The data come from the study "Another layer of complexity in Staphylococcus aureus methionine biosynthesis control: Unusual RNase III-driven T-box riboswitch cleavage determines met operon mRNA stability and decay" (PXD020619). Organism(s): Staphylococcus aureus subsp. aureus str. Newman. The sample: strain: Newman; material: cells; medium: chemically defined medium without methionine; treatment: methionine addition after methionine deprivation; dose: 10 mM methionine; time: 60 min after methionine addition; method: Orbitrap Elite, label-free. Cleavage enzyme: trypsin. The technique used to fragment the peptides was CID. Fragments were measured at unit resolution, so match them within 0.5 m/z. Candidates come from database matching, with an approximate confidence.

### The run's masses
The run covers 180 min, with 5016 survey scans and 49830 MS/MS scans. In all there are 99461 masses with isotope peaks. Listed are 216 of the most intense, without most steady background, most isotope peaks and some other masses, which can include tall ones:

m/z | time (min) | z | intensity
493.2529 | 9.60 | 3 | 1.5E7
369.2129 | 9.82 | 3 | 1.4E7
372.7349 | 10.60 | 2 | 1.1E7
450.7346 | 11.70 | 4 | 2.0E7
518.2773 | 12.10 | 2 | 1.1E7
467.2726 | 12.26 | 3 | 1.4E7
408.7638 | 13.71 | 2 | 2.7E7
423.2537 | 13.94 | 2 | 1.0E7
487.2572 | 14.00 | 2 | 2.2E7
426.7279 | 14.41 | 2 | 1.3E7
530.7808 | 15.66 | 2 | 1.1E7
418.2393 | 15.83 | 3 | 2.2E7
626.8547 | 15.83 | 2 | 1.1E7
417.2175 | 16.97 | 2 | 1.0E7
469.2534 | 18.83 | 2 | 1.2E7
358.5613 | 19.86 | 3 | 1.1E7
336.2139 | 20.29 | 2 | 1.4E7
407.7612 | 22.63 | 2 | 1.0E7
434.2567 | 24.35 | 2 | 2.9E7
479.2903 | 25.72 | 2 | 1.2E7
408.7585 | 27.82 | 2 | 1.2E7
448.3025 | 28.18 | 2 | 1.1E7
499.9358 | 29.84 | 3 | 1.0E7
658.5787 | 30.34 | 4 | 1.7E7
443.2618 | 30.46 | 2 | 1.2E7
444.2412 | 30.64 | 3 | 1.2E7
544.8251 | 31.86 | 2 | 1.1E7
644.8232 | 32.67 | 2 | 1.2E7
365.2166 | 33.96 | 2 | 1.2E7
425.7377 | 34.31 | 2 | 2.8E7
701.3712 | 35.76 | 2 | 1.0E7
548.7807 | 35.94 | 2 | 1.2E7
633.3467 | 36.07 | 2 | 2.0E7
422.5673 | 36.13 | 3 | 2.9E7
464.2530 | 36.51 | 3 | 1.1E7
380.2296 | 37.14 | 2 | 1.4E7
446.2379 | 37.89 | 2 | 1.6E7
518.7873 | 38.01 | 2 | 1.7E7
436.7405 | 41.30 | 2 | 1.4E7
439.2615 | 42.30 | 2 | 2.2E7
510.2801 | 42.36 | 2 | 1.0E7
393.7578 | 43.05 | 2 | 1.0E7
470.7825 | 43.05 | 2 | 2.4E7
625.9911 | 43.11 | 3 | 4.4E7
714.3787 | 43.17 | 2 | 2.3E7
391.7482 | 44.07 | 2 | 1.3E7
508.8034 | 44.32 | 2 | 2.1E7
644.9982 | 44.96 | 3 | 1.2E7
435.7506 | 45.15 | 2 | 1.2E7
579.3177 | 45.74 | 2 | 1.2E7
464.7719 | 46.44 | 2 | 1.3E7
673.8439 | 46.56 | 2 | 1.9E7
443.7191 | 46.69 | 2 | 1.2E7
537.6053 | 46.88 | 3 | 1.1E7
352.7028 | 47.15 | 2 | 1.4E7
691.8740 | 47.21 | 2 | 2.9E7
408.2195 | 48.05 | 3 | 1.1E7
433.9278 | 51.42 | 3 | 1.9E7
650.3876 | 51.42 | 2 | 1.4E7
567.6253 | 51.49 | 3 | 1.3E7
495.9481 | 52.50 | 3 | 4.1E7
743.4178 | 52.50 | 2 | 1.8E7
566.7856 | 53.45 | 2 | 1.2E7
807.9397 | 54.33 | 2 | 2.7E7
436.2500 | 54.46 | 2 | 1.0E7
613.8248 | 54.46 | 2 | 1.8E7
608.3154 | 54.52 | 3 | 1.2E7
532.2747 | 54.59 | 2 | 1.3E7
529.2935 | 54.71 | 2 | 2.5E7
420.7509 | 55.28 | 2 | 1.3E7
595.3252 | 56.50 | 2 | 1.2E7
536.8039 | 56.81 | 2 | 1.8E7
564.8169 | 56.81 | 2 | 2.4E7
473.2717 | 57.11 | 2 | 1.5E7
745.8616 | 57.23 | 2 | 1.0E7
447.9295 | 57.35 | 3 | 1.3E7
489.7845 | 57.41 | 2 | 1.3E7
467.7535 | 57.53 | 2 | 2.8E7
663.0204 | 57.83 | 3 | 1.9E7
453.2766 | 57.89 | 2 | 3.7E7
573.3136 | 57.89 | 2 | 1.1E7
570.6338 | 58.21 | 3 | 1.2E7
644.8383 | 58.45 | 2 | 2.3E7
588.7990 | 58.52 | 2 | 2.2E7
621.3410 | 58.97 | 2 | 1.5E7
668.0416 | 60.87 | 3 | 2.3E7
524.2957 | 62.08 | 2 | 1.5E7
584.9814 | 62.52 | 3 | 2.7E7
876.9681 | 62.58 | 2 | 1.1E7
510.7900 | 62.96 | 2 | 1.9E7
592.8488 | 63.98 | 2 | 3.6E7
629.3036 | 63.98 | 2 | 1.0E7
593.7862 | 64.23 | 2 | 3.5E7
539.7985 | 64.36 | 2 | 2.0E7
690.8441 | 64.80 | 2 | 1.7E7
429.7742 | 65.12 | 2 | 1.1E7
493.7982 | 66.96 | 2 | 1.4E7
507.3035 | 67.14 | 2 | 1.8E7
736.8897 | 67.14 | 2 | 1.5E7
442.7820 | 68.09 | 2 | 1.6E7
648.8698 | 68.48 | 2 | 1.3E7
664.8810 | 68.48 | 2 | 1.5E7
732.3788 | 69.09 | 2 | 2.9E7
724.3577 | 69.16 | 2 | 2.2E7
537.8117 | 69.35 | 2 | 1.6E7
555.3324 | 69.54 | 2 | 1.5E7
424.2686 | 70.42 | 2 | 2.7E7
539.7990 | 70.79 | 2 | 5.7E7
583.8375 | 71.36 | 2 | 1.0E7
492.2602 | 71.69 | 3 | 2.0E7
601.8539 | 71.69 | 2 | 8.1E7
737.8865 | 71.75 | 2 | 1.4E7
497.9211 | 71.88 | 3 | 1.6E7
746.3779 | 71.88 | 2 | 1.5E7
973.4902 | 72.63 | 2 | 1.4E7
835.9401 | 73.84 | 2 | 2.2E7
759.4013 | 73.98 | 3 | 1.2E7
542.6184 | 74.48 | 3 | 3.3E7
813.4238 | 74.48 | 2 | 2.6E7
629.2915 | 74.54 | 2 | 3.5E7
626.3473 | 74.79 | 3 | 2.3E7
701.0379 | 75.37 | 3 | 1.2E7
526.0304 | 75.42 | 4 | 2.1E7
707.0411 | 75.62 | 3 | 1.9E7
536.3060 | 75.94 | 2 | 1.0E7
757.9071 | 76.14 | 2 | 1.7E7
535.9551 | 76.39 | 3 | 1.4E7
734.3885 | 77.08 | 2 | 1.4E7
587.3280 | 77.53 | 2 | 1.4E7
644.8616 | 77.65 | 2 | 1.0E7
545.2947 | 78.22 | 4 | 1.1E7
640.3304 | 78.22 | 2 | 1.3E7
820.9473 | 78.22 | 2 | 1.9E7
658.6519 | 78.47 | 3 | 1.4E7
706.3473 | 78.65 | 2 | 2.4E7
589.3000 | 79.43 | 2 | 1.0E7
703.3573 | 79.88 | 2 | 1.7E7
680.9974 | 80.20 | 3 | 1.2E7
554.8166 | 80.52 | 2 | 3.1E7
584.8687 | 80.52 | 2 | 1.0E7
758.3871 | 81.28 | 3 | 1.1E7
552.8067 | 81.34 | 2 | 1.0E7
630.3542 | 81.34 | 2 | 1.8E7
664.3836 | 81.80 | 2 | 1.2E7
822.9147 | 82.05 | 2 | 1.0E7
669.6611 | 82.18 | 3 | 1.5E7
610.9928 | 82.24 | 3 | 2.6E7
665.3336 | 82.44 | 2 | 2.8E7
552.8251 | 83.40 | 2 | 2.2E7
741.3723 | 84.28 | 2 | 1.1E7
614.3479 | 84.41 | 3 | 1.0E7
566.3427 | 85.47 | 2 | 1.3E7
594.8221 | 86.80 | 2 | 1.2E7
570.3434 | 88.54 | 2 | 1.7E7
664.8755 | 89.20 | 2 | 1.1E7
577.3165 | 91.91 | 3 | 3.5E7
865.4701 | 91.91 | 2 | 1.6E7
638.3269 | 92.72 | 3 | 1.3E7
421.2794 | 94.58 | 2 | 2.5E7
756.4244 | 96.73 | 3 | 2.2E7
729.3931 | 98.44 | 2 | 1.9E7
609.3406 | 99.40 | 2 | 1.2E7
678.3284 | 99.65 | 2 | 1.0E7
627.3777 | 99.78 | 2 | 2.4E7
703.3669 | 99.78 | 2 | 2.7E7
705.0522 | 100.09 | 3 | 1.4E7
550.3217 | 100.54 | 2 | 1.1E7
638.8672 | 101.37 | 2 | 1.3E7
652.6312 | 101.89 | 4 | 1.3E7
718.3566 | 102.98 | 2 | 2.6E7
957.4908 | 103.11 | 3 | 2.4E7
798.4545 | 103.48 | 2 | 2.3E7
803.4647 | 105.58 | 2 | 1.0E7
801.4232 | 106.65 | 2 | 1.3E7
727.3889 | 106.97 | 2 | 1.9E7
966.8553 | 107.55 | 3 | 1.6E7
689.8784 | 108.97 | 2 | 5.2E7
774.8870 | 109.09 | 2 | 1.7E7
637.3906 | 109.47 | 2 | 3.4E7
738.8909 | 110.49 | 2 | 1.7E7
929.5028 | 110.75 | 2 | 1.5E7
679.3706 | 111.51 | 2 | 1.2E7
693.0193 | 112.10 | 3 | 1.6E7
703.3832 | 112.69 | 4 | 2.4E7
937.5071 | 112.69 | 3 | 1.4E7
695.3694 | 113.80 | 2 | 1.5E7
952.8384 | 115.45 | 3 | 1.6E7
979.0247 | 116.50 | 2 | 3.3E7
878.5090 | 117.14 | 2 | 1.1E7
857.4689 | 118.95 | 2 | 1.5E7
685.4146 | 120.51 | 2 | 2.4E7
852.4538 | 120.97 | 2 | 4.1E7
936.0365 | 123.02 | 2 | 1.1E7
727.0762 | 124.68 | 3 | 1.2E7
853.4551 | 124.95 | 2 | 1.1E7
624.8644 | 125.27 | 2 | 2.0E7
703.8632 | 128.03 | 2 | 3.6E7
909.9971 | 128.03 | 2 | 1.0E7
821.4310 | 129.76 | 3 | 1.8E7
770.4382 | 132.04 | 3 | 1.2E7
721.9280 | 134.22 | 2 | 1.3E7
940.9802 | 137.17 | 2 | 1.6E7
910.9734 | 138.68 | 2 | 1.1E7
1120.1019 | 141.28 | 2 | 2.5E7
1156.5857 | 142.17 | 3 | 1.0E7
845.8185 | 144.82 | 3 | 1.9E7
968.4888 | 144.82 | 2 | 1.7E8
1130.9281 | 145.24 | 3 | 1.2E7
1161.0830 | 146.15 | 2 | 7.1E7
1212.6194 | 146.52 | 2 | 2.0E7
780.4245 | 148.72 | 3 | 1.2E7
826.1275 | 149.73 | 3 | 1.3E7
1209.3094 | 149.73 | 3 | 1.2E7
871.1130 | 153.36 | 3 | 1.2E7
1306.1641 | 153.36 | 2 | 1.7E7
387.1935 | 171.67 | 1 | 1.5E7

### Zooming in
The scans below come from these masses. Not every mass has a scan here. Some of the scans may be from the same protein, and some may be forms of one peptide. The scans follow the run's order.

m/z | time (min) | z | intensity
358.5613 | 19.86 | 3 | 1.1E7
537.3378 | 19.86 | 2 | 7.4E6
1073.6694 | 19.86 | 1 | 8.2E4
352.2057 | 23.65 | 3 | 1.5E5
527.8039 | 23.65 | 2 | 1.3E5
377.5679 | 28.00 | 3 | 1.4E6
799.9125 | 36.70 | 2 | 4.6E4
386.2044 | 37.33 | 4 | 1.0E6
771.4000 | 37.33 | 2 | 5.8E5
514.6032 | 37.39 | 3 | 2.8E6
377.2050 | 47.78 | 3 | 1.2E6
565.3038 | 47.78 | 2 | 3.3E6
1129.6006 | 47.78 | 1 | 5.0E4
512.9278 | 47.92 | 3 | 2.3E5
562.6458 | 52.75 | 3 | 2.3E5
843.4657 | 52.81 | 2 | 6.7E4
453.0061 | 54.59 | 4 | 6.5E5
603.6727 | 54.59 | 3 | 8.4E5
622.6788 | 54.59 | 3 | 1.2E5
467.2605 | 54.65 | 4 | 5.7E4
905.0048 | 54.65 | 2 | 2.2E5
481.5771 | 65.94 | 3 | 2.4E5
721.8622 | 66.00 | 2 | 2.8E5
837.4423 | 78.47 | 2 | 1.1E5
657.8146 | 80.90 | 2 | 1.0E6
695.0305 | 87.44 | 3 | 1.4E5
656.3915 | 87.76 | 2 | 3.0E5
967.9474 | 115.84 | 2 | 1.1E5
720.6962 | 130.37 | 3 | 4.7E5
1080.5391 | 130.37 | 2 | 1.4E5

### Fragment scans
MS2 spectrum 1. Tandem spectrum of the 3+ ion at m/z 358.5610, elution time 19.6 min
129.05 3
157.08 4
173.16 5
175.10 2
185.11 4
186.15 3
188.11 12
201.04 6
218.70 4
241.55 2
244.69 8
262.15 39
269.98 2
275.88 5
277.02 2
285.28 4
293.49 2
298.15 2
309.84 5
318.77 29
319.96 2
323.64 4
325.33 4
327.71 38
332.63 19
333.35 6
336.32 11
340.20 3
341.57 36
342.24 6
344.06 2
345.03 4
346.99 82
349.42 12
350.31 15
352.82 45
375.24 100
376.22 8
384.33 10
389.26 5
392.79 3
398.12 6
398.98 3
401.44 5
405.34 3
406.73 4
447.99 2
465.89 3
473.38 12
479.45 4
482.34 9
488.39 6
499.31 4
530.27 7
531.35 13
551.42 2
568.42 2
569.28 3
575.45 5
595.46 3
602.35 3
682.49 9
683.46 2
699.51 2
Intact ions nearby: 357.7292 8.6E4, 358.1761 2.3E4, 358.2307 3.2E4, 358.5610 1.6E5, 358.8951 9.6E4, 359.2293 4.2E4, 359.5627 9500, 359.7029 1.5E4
Likeliest peptide: KKIESLLSR
Certainty: 0.99
Other possibilities: none in contention
From: Transcriptional regulator SarA (sarA, A6QES8)
Fragment matches: 175.10 -> y1; 188.11 -> y3++; 262.15 -> y2; 350.31 -> b6++; 375.24 -> y3; 376.22 -> y3 M+1; 473.38 -> y8++; 482.34 -> b4-NH3; 488.39 -> y4; 499.31 -> b4; 568.42 -> b5-H2O; 575.45 -> y5; 699.51 -> b6

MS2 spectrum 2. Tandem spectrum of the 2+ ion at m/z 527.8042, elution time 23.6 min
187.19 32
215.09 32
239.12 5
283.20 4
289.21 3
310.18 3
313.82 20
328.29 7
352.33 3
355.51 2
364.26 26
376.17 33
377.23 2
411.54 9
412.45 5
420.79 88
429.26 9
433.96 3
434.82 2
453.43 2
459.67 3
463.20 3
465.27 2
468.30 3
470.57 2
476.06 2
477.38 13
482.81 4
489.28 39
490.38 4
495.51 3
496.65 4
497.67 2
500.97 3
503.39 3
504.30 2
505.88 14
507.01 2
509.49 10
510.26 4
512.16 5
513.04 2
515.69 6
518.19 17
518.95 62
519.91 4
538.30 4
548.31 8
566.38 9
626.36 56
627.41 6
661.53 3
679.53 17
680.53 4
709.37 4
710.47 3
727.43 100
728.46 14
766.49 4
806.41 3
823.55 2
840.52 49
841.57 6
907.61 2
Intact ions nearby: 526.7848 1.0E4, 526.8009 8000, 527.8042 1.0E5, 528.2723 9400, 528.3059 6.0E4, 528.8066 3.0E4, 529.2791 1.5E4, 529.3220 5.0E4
Likeliest peptide: TLITHLSNR
Certainty: 0.99
Other possibilities: none in contention
From: Ribonuclease Z (rnz, A6QH51)
Fragment matches: 187.19 -> a2; 215.09 -> b2; 289.21 -> y2; 310.18 -> b3-H2O; 313.82 -> y5++; 328.29 -> b3; 364.26 -> y6++; 376.17 -> y3; 377.23 -> y3 M+1; 420.79 -> y7++; 429.26 -> b4; 477.38 -> y8++; 489.28 -> y4; 490.38 -> y4 M+1; 518.95 -> precursor-H2O++; 548.31 -> b5-H2O; 566.38 -> b5; 626.36 -> y5; 627.41 -> y5 M+1; 661.53 -> b6-H2O; 679.53 -> b6; 680.53 -> b6 M+1; 709.37 -> y6-H2O; 727.43 -> y6; 728.46 -> y6 M+1; 766.49 -> b7; 823.55 -> y7-NH3; 840.52 -> y7; 841.57 -> y7 M+1

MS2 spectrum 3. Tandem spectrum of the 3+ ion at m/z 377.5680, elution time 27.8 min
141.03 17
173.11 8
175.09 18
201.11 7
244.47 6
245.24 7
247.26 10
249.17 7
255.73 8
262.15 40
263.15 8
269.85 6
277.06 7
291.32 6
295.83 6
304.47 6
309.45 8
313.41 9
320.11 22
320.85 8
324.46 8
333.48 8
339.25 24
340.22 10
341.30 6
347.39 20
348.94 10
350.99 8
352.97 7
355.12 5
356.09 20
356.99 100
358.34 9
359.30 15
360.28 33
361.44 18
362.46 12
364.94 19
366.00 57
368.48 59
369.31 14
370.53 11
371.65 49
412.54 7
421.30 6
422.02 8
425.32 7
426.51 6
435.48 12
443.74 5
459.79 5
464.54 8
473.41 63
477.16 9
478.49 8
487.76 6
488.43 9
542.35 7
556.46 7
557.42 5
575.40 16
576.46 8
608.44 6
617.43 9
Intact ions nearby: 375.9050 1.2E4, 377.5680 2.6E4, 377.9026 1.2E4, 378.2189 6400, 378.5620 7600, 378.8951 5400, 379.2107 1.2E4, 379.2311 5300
Likeliest peptide: (+57.02)-KKIESLLSR
Certainty: 0.40
Other possibilities: K(+57.02)KIESLLSR 0.35; KK(+57.02)IESLLSR 0.05
Localization is not certain.
From: Transcriptional regulator SarA (sarA, A6QES8)
Fragment matches (top candidate): 175.09 -> y1; 262.15 -> y2; 371.65 -> precursor-H2O+++; 435.48 -> b7++; 473.41 -> y8++; 488.43 -> y4; 556.46 -> b4; 575.40 -> y5

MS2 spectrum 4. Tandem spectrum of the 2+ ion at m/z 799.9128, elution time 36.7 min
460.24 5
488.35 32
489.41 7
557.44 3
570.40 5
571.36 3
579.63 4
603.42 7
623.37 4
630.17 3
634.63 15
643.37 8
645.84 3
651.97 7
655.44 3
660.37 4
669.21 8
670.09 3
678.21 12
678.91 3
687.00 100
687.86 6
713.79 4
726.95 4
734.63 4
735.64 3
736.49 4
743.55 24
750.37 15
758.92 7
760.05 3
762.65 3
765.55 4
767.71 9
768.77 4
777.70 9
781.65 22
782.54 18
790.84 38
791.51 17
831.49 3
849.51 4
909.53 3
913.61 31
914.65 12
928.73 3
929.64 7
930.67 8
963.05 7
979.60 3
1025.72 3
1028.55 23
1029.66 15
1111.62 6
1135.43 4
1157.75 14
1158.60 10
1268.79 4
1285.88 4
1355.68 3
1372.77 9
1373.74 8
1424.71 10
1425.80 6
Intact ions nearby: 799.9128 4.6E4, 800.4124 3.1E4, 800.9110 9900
Likeliest peptide: ILSQEDYFDK(+57.02)KR
Certainty: 0.40
Other possibilities: ILSQEDYFDKK(+57.02)R 0.35
Localization is not certain.
From: Transcriptional regulator SarA (sarA, A6QES8), if the peptide is right
Fragment matches (top candidate): 488.35 -> y3; 489.41 -> y3 M+1; 603.42 -> y4; 634.63 -> y9-H2O++; 643.37 -> y9++; 669.21 -> b6-NH3; 670.09 -> b6-NH3 M+1; 687.00 -> y10++; 743.55 -> y11++; 750.37 -> y5; 790.84 -> precursor-H2O++; 831.49 -> b7-H2O; 849.51 -> b7; 913.61 -> y6; 914.65 -> y6 M+1; 979.60 -> b8-NH3; 1028.55 -> y7; 1029.66 -> y7 M+1; 1111.62 -> b9; 1157.75 -> y8; 1158.60 -> y8 M+1; 1355.68 -> y10-NH3; 1372.77 -> y10; 1373.74 -> y10 M+1; 1424.71 -> b11; 1425.80 -> b11 M+1

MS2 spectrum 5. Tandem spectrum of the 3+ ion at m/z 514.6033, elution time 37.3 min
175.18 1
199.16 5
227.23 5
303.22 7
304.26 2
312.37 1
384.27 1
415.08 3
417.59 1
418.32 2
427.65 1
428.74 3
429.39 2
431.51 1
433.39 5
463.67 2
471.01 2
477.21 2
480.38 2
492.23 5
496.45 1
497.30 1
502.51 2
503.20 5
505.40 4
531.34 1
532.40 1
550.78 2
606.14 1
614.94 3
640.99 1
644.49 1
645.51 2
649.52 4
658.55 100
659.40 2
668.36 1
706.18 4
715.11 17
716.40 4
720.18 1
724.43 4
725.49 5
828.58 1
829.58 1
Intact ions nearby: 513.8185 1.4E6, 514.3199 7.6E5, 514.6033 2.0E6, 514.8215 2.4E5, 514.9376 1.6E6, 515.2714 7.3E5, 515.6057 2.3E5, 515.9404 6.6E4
Likeliest peptide: ILSQEDYFDKKR
Certainty: 0.99
Other possibilities: none in contention
From: Transcriptional regulator SarA (sarA, A6QES8)
Fragment matches: 199.16 -> a2; 227.23 -> b2; 303.22 -> y2; 428.74 -> y6++; 614.94 -> y9++; 658.55 -> y10++; 715.11 -> y11++

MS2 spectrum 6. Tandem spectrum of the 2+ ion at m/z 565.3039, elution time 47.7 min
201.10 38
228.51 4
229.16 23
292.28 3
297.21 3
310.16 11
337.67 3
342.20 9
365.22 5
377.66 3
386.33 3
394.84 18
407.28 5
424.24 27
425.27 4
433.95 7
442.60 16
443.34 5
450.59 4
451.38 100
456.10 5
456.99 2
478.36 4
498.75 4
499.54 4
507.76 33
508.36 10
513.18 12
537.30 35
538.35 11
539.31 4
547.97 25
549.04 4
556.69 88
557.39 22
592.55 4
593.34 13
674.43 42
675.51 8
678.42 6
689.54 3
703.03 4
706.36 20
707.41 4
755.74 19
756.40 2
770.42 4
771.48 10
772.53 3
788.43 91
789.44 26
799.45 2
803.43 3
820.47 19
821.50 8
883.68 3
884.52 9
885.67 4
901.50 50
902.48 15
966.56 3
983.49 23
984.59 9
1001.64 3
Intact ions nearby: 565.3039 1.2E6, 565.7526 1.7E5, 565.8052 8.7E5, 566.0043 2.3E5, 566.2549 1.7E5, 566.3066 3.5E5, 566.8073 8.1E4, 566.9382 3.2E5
Likeliest peptide: DIINHLNYK
Certainty: 0.99
Other possibilities: none in contention
From: Transcriptional regulator SarA (sarA, A6QES8)
Fragment matches: 201.10 -> a2; 229.16 -> b2; 292.28 -> y2-H2O; 310.16 -> y2; 337.67 -> y5++; 342.20 -> b3; 394.84 -> y6++; 407.28 -> y3-NH3; 424.24 -> y3; 425.27 -> y3 M+1; 451.38 -> y7++; 507.76 -> y8++; 537.30 -> y4; 538.35 -> y4 M+1; 556.69 -> precursor-H2O++; 593.34 -> b5; 674.43 -> y5; 675.51 -> y5 M+1; 678.42 -> a6; 706.36 -> b6; 707.41 -> b6 M+1; 770.42 -> y6-H2O; 771.48 -> y6-NH3; 772.53 -> y6-NH3 M+1; 788.43 -> y6; 789.44 -> y6 M+1; 803.43 -> b7-NH3; 820.47 -> b7; 821.50 -> b7 M+1; 884.52 -> y7-NH3; 885.67 -> y7-NH3 M+1; 901.50 -> y7; 902.48 -> y7 M+1; 966.56 -> b8-NH3; 983.49 -> b8; 984.59 -> b8 M+1

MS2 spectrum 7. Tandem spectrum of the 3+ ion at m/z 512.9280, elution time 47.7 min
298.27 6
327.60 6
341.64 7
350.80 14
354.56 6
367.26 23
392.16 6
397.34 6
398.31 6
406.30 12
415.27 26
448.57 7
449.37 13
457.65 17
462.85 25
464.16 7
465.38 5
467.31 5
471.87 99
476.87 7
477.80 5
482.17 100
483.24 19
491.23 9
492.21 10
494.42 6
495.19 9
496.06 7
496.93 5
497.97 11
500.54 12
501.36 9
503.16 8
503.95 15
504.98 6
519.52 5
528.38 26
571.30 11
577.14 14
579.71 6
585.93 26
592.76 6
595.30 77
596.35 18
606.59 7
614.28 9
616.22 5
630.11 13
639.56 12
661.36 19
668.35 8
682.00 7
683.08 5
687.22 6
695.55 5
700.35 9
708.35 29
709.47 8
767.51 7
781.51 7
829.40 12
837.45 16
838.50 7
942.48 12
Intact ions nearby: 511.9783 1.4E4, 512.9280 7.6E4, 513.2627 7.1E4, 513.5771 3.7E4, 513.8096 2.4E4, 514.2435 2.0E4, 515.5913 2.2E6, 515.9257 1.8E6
Likeliest peptide: unknown

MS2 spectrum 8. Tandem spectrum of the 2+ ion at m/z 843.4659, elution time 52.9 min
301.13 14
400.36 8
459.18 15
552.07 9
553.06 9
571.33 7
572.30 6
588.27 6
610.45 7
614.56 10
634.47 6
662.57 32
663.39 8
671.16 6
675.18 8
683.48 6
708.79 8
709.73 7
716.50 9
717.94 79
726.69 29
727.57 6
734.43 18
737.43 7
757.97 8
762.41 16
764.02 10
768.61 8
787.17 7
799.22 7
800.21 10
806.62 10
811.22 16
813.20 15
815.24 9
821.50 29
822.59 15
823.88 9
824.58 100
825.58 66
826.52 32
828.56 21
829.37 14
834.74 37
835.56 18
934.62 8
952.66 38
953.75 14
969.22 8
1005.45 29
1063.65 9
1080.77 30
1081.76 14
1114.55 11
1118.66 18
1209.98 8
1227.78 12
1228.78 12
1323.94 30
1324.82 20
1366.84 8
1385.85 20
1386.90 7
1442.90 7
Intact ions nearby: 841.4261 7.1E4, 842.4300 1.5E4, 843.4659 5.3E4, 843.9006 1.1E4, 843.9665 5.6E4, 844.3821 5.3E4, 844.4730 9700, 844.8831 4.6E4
Likeliest peptide: SFQGGEQKPLTLVGPK
Certainty: 0.99
Other possibilities: none in contention
From: Ribonuclease Z (rnz, A6QH51)
Fragment matches: 301.13 -> y3; 400.36 -> y4; 459.18 -> b5-H2O; 588.27 -> b6-H2O; 614.56 -> y6; 662.57 -> y13++; 716.50 -> b7-H2O; 726.69 -> y14++; 727.57 -> y7; 734.43 -> b7; 800.21 -> y15++; 806.62 -> y8-H2O; 824.58 -> y8; 825.58 -> y8 M+1; 834.74 -> precursor-H2O++; 934.62 -> y9-H2O; 952.66 -> y9; 953.75 -> y9 M+1; 1063.65 -> y10-NH3; 1080.77 -> y10; 1081.76 -> y10 M+1; 1209.98 -> y11; 1323.94 -> y13; 1324.82 -> y13 M+1; 1385.85 -> b13; 1386.90 -> b13 M+1; 1442.90 -> b14

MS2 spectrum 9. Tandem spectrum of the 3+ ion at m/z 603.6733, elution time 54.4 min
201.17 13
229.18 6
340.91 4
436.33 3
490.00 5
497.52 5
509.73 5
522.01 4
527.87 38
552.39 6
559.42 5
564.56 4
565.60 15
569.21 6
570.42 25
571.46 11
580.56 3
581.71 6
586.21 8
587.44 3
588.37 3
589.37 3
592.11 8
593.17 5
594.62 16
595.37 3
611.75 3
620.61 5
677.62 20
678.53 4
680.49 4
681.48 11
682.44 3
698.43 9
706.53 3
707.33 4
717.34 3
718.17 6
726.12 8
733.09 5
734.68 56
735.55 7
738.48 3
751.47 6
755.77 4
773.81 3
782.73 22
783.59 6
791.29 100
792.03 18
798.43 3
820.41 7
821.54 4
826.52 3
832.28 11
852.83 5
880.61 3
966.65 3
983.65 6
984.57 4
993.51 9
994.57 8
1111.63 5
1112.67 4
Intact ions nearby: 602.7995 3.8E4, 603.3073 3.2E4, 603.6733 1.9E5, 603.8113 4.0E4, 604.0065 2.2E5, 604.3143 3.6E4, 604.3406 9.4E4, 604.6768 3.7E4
Against scan 6, this peptide measures about 679.40 Da heavier. Recurring here: that scan's b6, b7 and b8. Moved by the same mass, divided by the ion's charge: scan 6's y5++ to 677.62 (y11++ here), y6++ to 734.68 (y12++ here), y7++ to 791.29 (y13++ here).
Likeliest peptide: DIINHLNYKQPQVVK
Certainty: 0.99
Other possibilities: none in contention
From: Transcriptional regulator SarA (sarA, A6QES8)
Fragment matches: 201.17 -> a2; 527.87 -> y13+++; 565.60 -> y14+++; 570.42 -> y5; 571.46 -> y5 M+1; 677.62 -> y11++; 681.48 -> y6-NH3; 682.44 -> y6-NH3 M+1; 698.43 -> y6; 706.53 -> b6; 726.12 -> y12-NH3++; 733.09 -> b12++; 734.68 -> y12++; 782.73 -> b13++; 791.29 -> y13++; 820.41 -> b7; 821.54 -> b7 M+1; 826.52 -> y7; 832.28 -> b14++; 983.65 -> b8; 984.57 -> b8 M+1; 1111.63 -> b9; 1112.67 -> b9 M+1

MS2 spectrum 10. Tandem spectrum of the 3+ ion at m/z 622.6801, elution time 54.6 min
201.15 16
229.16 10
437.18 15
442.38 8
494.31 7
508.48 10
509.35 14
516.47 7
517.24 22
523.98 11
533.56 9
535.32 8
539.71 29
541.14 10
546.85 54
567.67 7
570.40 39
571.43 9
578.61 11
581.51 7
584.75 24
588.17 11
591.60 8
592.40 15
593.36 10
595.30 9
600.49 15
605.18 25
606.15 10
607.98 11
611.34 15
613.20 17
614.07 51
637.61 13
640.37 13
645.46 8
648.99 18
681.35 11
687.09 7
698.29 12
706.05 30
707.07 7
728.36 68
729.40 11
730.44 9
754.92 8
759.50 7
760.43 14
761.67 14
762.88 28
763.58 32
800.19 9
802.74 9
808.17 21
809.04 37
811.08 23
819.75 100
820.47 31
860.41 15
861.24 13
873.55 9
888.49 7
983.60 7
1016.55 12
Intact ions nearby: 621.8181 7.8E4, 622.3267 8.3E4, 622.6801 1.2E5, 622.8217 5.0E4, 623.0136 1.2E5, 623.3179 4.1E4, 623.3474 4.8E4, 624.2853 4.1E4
Against scan 9, this peptide measures about 57.02 Da heavier. Shared peaks include that scan's b7, b8, y5 and y6. Moved by the same mass, divided by the ion's charge: scan 9's b12++ to 761.67, b13++ to 811.08, b14++ to 860.41, y11++ to 706.05, y12++ to 762.88.
Likeliest peptide: DIINHLNYK(+57.02)QPQVVK
Certainty: 0.90
Other possibilities: none in contention
From: Transcriptional regulator SarA (sarA, A6QES8)
Fragment matches: 201.15 -> a2; 229.16 -> b2; 442.38 -> y7++; 523.98 -> y8++; 546.85 -> y13+++; 570.40 -> y5; 571.43 -> y5 M+1; 584.75 -> b9++ or y14+++; 637.61 -> y10++; 648.99 -> b10++; 681.35 -> y6-NH3; 698.29 -> y6; 706.05 -> y11++; 761.67 -> b12++; 762.88 -> y12++; 811.08 -> b13++; 819.75 -> y13++; 820.47 -> b7; 860.41 -> b14++; 983.60 -> b8

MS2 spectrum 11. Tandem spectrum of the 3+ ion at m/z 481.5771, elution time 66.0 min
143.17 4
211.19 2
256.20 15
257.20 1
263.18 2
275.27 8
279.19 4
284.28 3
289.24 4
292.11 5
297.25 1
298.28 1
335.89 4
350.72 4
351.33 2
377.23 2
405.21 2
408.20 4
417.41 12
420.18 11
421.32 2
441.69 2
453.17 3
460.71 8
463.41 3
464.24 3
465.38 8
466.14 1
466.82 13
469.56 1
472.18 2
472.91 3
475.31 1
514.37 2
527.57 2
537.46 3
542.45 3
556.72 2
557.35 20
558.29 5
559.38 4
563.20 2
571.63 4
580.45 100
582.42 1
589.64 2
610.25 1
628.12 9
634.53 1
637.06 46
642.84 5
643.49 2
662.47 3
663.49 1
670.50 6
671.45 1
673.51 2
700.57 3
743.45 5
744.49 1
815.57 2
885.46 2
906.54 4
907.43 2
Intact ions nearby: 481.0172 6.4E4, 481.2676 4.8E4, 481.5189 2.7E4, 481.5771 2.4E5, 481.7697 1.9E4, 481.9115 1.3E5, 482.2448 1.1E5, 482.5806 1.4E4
Likeliest peptide: (+57.02)-ILSQEDYFDKK
Certainty: 0.85
Other possibilities: none in contention
From: Transcriptional regulator SarA (sarA, A6QES8)
Fragment matches: 143.17 -> a1; 256.20 -> a2; 275.27 -> y2; 284.28 -> b2; 350.72 -> y5++; 408.20 -> y6++; 472.91 -> y7++; 537.46 -> y4; 580.45 -> y9++; 628.12 -> y10-H2O++ or b5; 637.06 -> y10++; 700.57 -> y5; 743.45 -> b6; 744.49 -> b6 M+1; 906.54 -> b7; 907.43 -> b7 M+1

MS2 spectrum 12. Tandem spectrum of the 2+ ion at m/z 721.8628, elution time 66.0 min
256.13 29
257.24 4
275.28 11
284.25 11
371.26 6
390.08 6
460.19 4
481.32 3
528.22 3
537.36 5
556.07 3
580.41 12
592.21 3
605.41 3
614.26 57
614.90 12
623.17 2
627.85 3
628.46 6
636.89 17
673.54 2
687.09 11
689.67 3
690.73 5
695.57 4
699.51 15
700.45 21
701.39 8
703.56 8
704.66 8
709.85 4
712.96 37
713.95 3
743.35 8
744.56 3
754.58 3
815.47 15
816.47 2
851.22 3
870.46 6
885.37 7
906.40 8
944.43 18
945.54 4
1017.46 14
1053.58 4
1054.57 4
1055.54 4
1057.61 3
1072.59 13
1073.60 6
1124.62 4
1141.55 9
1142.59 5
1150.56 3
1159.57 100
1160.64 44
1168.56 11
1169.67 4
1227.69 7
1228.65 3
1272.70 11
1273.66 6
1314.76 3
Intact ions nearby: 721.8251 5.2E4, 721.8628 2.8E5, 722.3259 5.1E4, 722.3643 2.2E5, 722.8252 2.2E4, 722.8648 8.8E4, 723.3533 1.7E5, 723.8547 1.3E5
The same neutral mass as scan 11, in a different charge state and at about the same time. Shared peaks include that scan's b2, b6, b7, y2, y4, y5, y9++ and y10++.
Likeliest peptide: (+57.02)-ILSQEDYFDKK
Certainty: 0.85
Other possibilities: none in contention
From: Transcriptional regulator SarA (sarA, A6QES8)
Fragment matches: 256.13 -> a2; 275.28 -> y2; 284.25 -> b2; 371.26 -> b3; 481.32 -> b4-H2O; 537.36 -> y4; 580.41 -> y9++; 628.46 -> b5; 636.89 -> y10++; 700.45 -> y5; 701.39 -> y5 M+1; 712.96 -> precursor-H2O++; 743.35 -> b6; 815.47 -> y6; 816.47 -> y6 M+1; 906.40 -> b7; 944.43 -> y7; 945.54 -> y7 M+1; 1053.58 -> b8; 1072.59 -> y8; 1073.60 -> y8 M+1; 1141.55 -> y9-H2O; 1150.56 -> b9-H2O; 1159.57 -> y9; 1160.64 -> y9 M+1; 1168.56 -> b9; 1169.67 -> b9 M+1; 1272.70 -> y10; 1273.66 -> y10 M+1

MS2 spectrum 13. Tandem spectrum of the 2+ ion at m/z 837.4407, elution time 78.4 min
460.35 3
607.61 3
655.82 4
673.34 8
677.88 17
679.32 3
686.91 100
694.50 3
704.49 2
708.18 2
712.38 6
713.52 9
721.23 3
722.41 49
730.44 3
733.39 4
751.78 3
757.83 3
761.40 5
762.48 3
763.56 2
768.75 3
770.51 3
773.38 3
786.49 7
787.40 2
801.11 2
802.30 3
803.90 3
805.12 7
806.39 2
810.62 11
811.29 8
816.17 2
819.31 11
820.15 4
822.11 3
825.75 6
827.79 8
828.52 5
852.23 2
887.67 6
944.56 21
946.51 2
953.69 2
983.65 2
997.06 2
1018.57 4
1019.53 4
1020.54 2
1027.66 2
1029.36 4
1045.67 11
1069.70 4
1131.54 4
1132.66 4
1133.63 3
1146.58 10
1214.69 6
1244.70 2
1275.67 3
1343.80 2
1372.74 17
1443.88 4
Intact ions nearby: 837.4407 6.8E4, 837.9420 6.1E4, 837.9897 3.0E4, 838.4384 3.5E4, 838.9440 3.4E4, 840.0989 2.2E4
Likeliest peptide: VMAPETTGTINVEALK
Certainty: 0.99
Other possibilities: none in contention
From: Ribonuclease Z (rnz, A6QH51)
Fragment matches: 460.35 -> y4; 673.34 -> y6; 677.88 -> y13-H2O++; 686.91 -> y13++; 712.38 -> b7-H2O; 713.52 -> y14-H2O++; 722.41 -> y14++; 730.44 -> b7; 786.49 -> y7; 887.67 -> y8; 944.56 -> y9; 983.65 -> b10-H2O; 1027.66 -> y10-H2O; 1045.67 -> y10; 1146.58 -> y11; 1214.69 -> b12; 1275.67 -> y12; 1343.80 -> b13; 1372.74 -> y13; 1443.88 -> y14

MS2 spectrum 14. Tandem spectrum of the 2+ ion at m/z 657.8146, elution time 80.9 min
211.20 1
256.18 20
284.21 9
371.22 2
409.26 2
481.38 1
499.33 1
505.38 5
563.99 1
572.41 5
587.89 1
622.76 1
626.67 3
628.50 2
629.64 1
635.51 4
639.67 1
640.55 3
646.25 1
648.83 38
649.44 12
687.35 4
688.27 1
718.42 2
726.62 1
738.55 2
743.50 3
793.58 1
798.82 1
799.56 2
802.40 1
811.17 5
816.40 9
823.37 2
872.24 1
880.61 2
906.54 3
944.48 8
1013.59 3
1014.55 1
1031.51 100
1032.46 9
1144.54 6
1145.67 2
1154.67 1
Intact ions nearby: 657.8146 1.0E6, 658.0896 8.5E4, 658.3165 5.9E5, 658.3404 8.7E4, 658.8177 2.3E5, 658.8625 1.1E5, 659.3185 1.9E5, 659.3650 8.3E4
Relative to scan 11, this peptide measures about 128.09 Da lighter. The peaks in common include scan 11's b2, b6 and b7. Moved by the same mass: scan 11's y4 to 409.26 (y3 here), y5 to 572.41 (y4 here).
Likeliest peptide: (+57.02)-ILSQEDYFDK
Certainty: 0.85
Other possibilities: none in contention
From: Transcriptional regulator SarA (sarA, A6QES8)
Fragment matches: 256.18 -> a2; 284.21 -> b2; 371.22 -> b3; 409.26 -> y3; 572.41 -> y4; 648.83 -> precursor-H2O++; 687.35 -> y5; 688.27 -> y5 M+1; 743.50 -> b6; 816.40 -> y6; 906.54 -> b7; 944.48 -> y7; 1013.59 -> y8-H2O; 1031.51 -> y8; 1032.46 -> y8 M+1; 1144.54 -> y9; 1145.67 -> y9 M+1

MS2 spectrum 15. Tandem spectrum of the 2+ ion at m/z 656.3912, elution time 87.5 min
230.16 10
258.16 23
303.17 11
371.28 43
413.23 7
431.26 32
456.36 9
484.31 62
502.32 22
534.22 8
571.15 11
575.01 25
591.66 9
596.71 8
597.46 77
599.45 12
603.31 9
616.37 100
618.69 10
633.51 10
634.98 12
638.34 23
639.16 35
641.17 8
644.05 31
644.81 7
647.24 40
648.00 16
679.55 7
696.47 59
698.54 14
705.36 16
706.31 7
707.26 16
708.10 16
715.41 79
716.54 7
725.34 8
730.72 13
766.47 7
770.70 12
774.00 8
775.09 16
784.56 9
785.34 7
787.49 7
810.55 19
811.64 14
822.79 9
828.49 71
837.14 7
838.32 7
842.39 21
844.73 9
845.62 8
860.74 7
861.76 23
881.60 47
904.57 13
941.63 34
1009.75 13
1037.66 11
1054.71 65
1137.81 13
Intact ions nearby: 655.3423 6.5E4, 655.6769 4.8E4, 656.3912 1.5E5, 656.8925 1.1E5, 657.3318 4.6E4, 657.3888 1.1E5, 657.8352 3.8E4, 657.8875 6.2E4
Likeliest peptide: (+57.02)-TVLILVNAQQR
Certainty: 0.75
Other possibilities: none in contention
From: Transcriptional regulator SarA (sarA, A6QES8), if the peptide is right
Fragment matches: 230.16 -> a2; 258.16 -> b2; 303.17 -> y2; 371.28 -> b3; 413.23 -> y3-H2O; 431.26 -> y3; 456.36 -> a4; 484.31 -> b4; 502.32 -> y4; 597.46 -> b5; 616.37 -> y5; 647.24 -> precursor-H2O++; 679.55 -> b6-NH3; 696.47 -> b6; 715.41 -> y6; 716.54 -> y6 M+1; 810.55 -> b7; 828.49 -> y7; 881.60 -> b8; 941.63 -> y8; 1009.75 -> b9; 1037.66 -> y9-NH3; 1054.71 -> y9; 1137.81 -> b10

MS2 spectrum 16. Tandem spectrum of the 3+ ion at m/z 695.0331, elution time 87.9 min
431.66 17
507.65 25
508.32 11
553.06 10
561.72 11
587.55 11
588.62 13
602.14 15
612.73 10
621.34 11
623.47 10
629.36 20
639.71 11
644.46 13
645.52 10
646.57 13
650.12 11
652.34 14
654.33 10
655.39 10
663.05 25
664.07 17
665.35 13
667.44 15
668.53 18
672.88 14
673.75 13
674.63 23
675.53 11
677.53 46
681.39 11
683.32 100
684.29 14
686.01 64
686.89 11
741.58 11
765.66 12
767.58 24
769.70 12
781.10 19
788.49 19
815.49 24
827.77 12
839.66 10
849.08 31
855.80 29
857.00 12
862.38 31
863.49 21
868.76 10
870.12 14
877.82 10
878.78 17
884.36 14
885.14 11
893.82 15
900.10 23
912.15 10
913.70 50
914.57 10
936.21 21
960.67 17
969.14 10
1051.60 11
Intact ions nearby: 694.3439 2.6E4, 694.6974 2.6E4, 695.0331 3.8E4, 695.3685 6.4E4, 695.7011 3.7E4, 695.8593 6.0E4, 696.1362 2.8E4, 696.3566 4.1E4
Likeliest peptide: EKEYYLKDIINHLNYK
Certainty: 0.99
Other possibilities: none in contention
From: Transcriptional regulator SarA (sarA, A6QES8)
Fragment matches: 629.36 -> y10++; 686.01 -> y11++; 767.58 -> y12++; 788.49 -> y6; 849.08 -> y13++; 913.70 -> y14++

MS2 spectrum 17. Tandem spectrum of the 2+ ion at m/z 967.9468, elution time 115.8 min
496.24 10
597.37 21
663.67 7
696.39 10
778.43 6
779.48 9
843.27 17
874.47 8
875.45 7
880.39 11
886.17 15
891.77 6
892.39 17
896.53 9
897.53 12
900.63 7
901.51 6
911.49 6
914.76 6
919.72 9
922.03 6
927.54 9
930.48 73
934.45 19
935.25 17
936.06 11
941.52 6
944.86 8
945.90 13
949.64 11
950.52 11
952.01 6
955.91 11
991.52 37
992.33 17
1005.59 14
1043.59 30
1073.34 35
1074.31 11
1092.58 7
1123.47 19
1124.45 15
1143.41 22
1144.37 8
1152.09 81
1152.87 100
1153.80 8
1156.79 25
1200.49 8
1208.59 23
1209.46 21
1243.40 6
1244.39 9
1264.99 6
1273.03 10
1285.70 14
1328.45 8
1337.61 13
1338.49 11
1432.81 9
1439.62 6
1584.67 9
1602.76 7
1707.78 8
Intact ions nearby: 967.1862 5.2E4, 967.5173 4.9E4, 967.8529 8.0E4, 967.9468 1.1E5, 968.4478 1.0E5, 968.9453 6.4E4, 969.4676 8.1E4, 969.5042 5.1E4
Likeliest peptide: INDC(+57.02)FELLSM(+15.99)VTYADK
Certainty: 0.99
Other possibilities: none in contention
From: Transcriptional regulator SarA (sarA, A6QES8)
Fragment matches: 496.24 -> y4; 597.37 -> y5; 696.39 -> y6; 779.48 -> b6; 843.27 -> y7; 874.47 -> b7-H2O; 892.39 -> b7; 911.49 -> y15++; 930.48 -> y8; 1005.59 -> b8; 1043.59 -> y9; 1092.58 -> b9; 1156.79 -> y10; 1285.70 -> y11; 1432.81 -> y12; 1439.62 -> b12; 1584.67 -> b13-H2O; 1602.76 -> b13; 1707.78 -> y14

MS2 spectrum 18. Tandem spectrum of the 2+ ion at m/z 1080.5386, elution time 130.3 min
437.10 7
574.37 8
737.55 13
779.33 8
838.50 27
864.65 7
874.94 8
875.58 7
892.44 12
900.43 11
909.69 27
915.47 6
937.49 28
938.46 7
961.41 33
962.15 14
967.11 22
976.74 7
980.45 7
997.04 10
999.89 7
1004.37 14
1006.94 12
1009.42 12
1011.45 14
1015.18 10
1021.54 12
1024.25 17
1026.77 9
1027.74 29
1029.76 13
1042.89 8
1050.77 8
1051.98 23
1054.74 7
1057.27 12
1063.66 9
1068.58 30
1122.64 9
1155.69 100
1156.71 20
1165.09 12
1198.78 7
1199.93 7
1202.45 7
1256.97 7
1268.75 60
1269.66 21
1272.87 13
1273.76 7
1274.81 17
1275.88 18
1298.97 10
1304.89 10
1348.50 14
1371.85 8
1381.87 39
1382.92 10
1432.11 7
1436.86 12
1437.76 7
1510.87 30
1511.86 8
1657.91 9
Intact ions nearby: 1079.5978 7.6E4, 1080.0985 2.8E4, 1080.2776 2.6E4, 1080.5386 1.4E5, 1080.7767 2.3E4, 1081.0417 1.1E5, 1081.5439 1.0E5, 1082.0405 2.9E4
Relative to scan 17, the neutral mass is about 225.18 Da heavier. The peaks in common include that scan's b6 and b7. Shifted by that mass: scan 17's y7 to 1068.58 (y9 here), y8 to 1155.69 (y10 here), y9 to 1268.75 (y11 here), y10 to 1381.87 (y12 here), y11 to 1510.87 (y13 here).
Likeliest peptide: INDC(+57.02)FELLSMVTYADKLK
Certainty: 0.99
Other possibilities: none in contention
From: Transcriptional regulator SarA (sarA, A6QES8)
Fragment matches: 574.37 -> y5; 737.55 -> y6; 779.33 -> b6; 838.50 -> y7; 875.58 -> b7-NH3; 892.44 -> b7; 909.69 -> y15++; 937.49 -> y8; 938.46 -> y8 M+1; 967.11 -> y16++; 1015.18 -> y17-H2O++; 1024.25 -> y17++; 1068.58 -> y9; 1155.69 -> y10; 1156.71 -> y10 M+1; 1268.75 -> y11; 1269.66 -> y11 M+1; 1381.87 -> y12; 1382.92 -> y12 M+1; 1510.87 -> y13; 1511.86 -> y13 M+1; 1657.91 -> y14

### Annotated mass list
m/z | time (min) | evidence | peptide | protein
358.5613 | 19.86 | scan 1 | KKIESLLSR | sarA
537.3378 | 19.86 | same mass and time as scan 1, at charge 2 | KKIESLLSR | sarA
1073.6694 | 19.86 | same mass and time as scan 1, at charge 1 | KKIESLLSR | sarA
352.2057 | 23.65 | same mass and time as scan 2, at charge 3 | TLITHLSNR | rnz
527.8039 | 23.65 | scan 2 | TLITHLSNR | rnz
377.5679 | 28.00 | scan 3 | (+57.02)-KKIESLLSR (site uncertain) | sarA
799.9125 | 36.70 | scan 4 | ILSQEDYFDK(+57.02)KR (only a guess) | sarA, if the peptide is right
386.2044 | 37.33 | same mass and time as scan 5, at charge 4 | ILSQEDYFDKKR | sarA
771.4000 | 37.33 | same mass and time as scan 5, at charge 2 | ILSQEDYFDKKR | sarA
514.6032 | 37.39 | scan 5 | ILSQEDYFDKKR | sarA
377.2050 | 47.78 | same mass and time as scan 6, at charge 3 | DIINHLNYK | sarA
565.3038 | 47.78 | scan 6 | DIINHLNYK | sarA
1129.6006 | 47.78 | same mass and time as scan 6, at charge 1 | DIINHLNYK | sarA
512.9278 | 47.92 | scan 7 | unlabelled | -
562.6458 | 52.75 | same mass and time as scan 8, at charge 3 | SFQGGEQKPLTLVGPK | rnz
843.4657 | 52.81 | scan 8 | SFQGGEQKPLTLVGPK | rnz
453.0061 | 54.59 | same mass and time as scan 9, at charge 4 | DIINHLNYKQPQVVK | sarA
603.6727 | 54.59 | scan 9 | DIINHLNYKQPQVVK | sarA
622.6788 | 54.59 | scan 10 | DIINHLNYK(+57.02)QPQVVK | sarA
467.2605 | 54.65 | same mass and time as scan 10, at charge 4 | DIINHLNYK(+57.02)QPQVVK | sarA
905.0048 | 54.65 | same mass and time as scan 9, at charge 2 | DIINHLNYKQPQVVK | sarA
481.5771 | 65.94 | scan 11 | (+57.02)-ILSQEDYFDKK | sarA
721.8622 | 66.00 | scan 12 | (+57.02)-ILSQEDYFDKK | sarA
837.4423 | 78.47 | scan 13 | VMAPETTGTINVEALK | rnz
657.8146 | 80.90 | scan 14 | (+57.02)-ILSQEDYFDK | sarA
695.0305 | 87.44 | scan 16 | EKEYYLKDIINHLNYK | sarA
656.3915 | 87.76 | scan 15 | (+57.02)-TVLILVNAQQR (uncertain) | sarA, if the peptide is right
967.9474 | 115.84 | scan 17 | INDC(+57.02)FELLSM(+15.99)VTYADK | sarA
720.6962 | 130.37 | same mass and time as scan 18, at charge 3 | INDC(+57.02)FELLSMVTYADKLK | sarA
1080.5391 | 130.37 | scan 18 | INDC(+57.02)FELLSMVTYADKLK | sarA

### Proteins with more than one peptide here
- Scans 1, 3, 5, 6, 9, 10, 11, 12, 14, 16, 17 and 18: 9 peptides of Transcriptional regulator SarA (sarA, A6QES8). These scans cover residues 6-23, 48-69, 73-84 and 102-110 of its 124 residues. Scans 4 and 15 may belong here too.
- Scans 2, 8 and 13: 3 peptides of Ribonuclease Z (rnz, A6QH51). These scans cover residues 80-95, 150-165 and 265-273 of its 306 residues.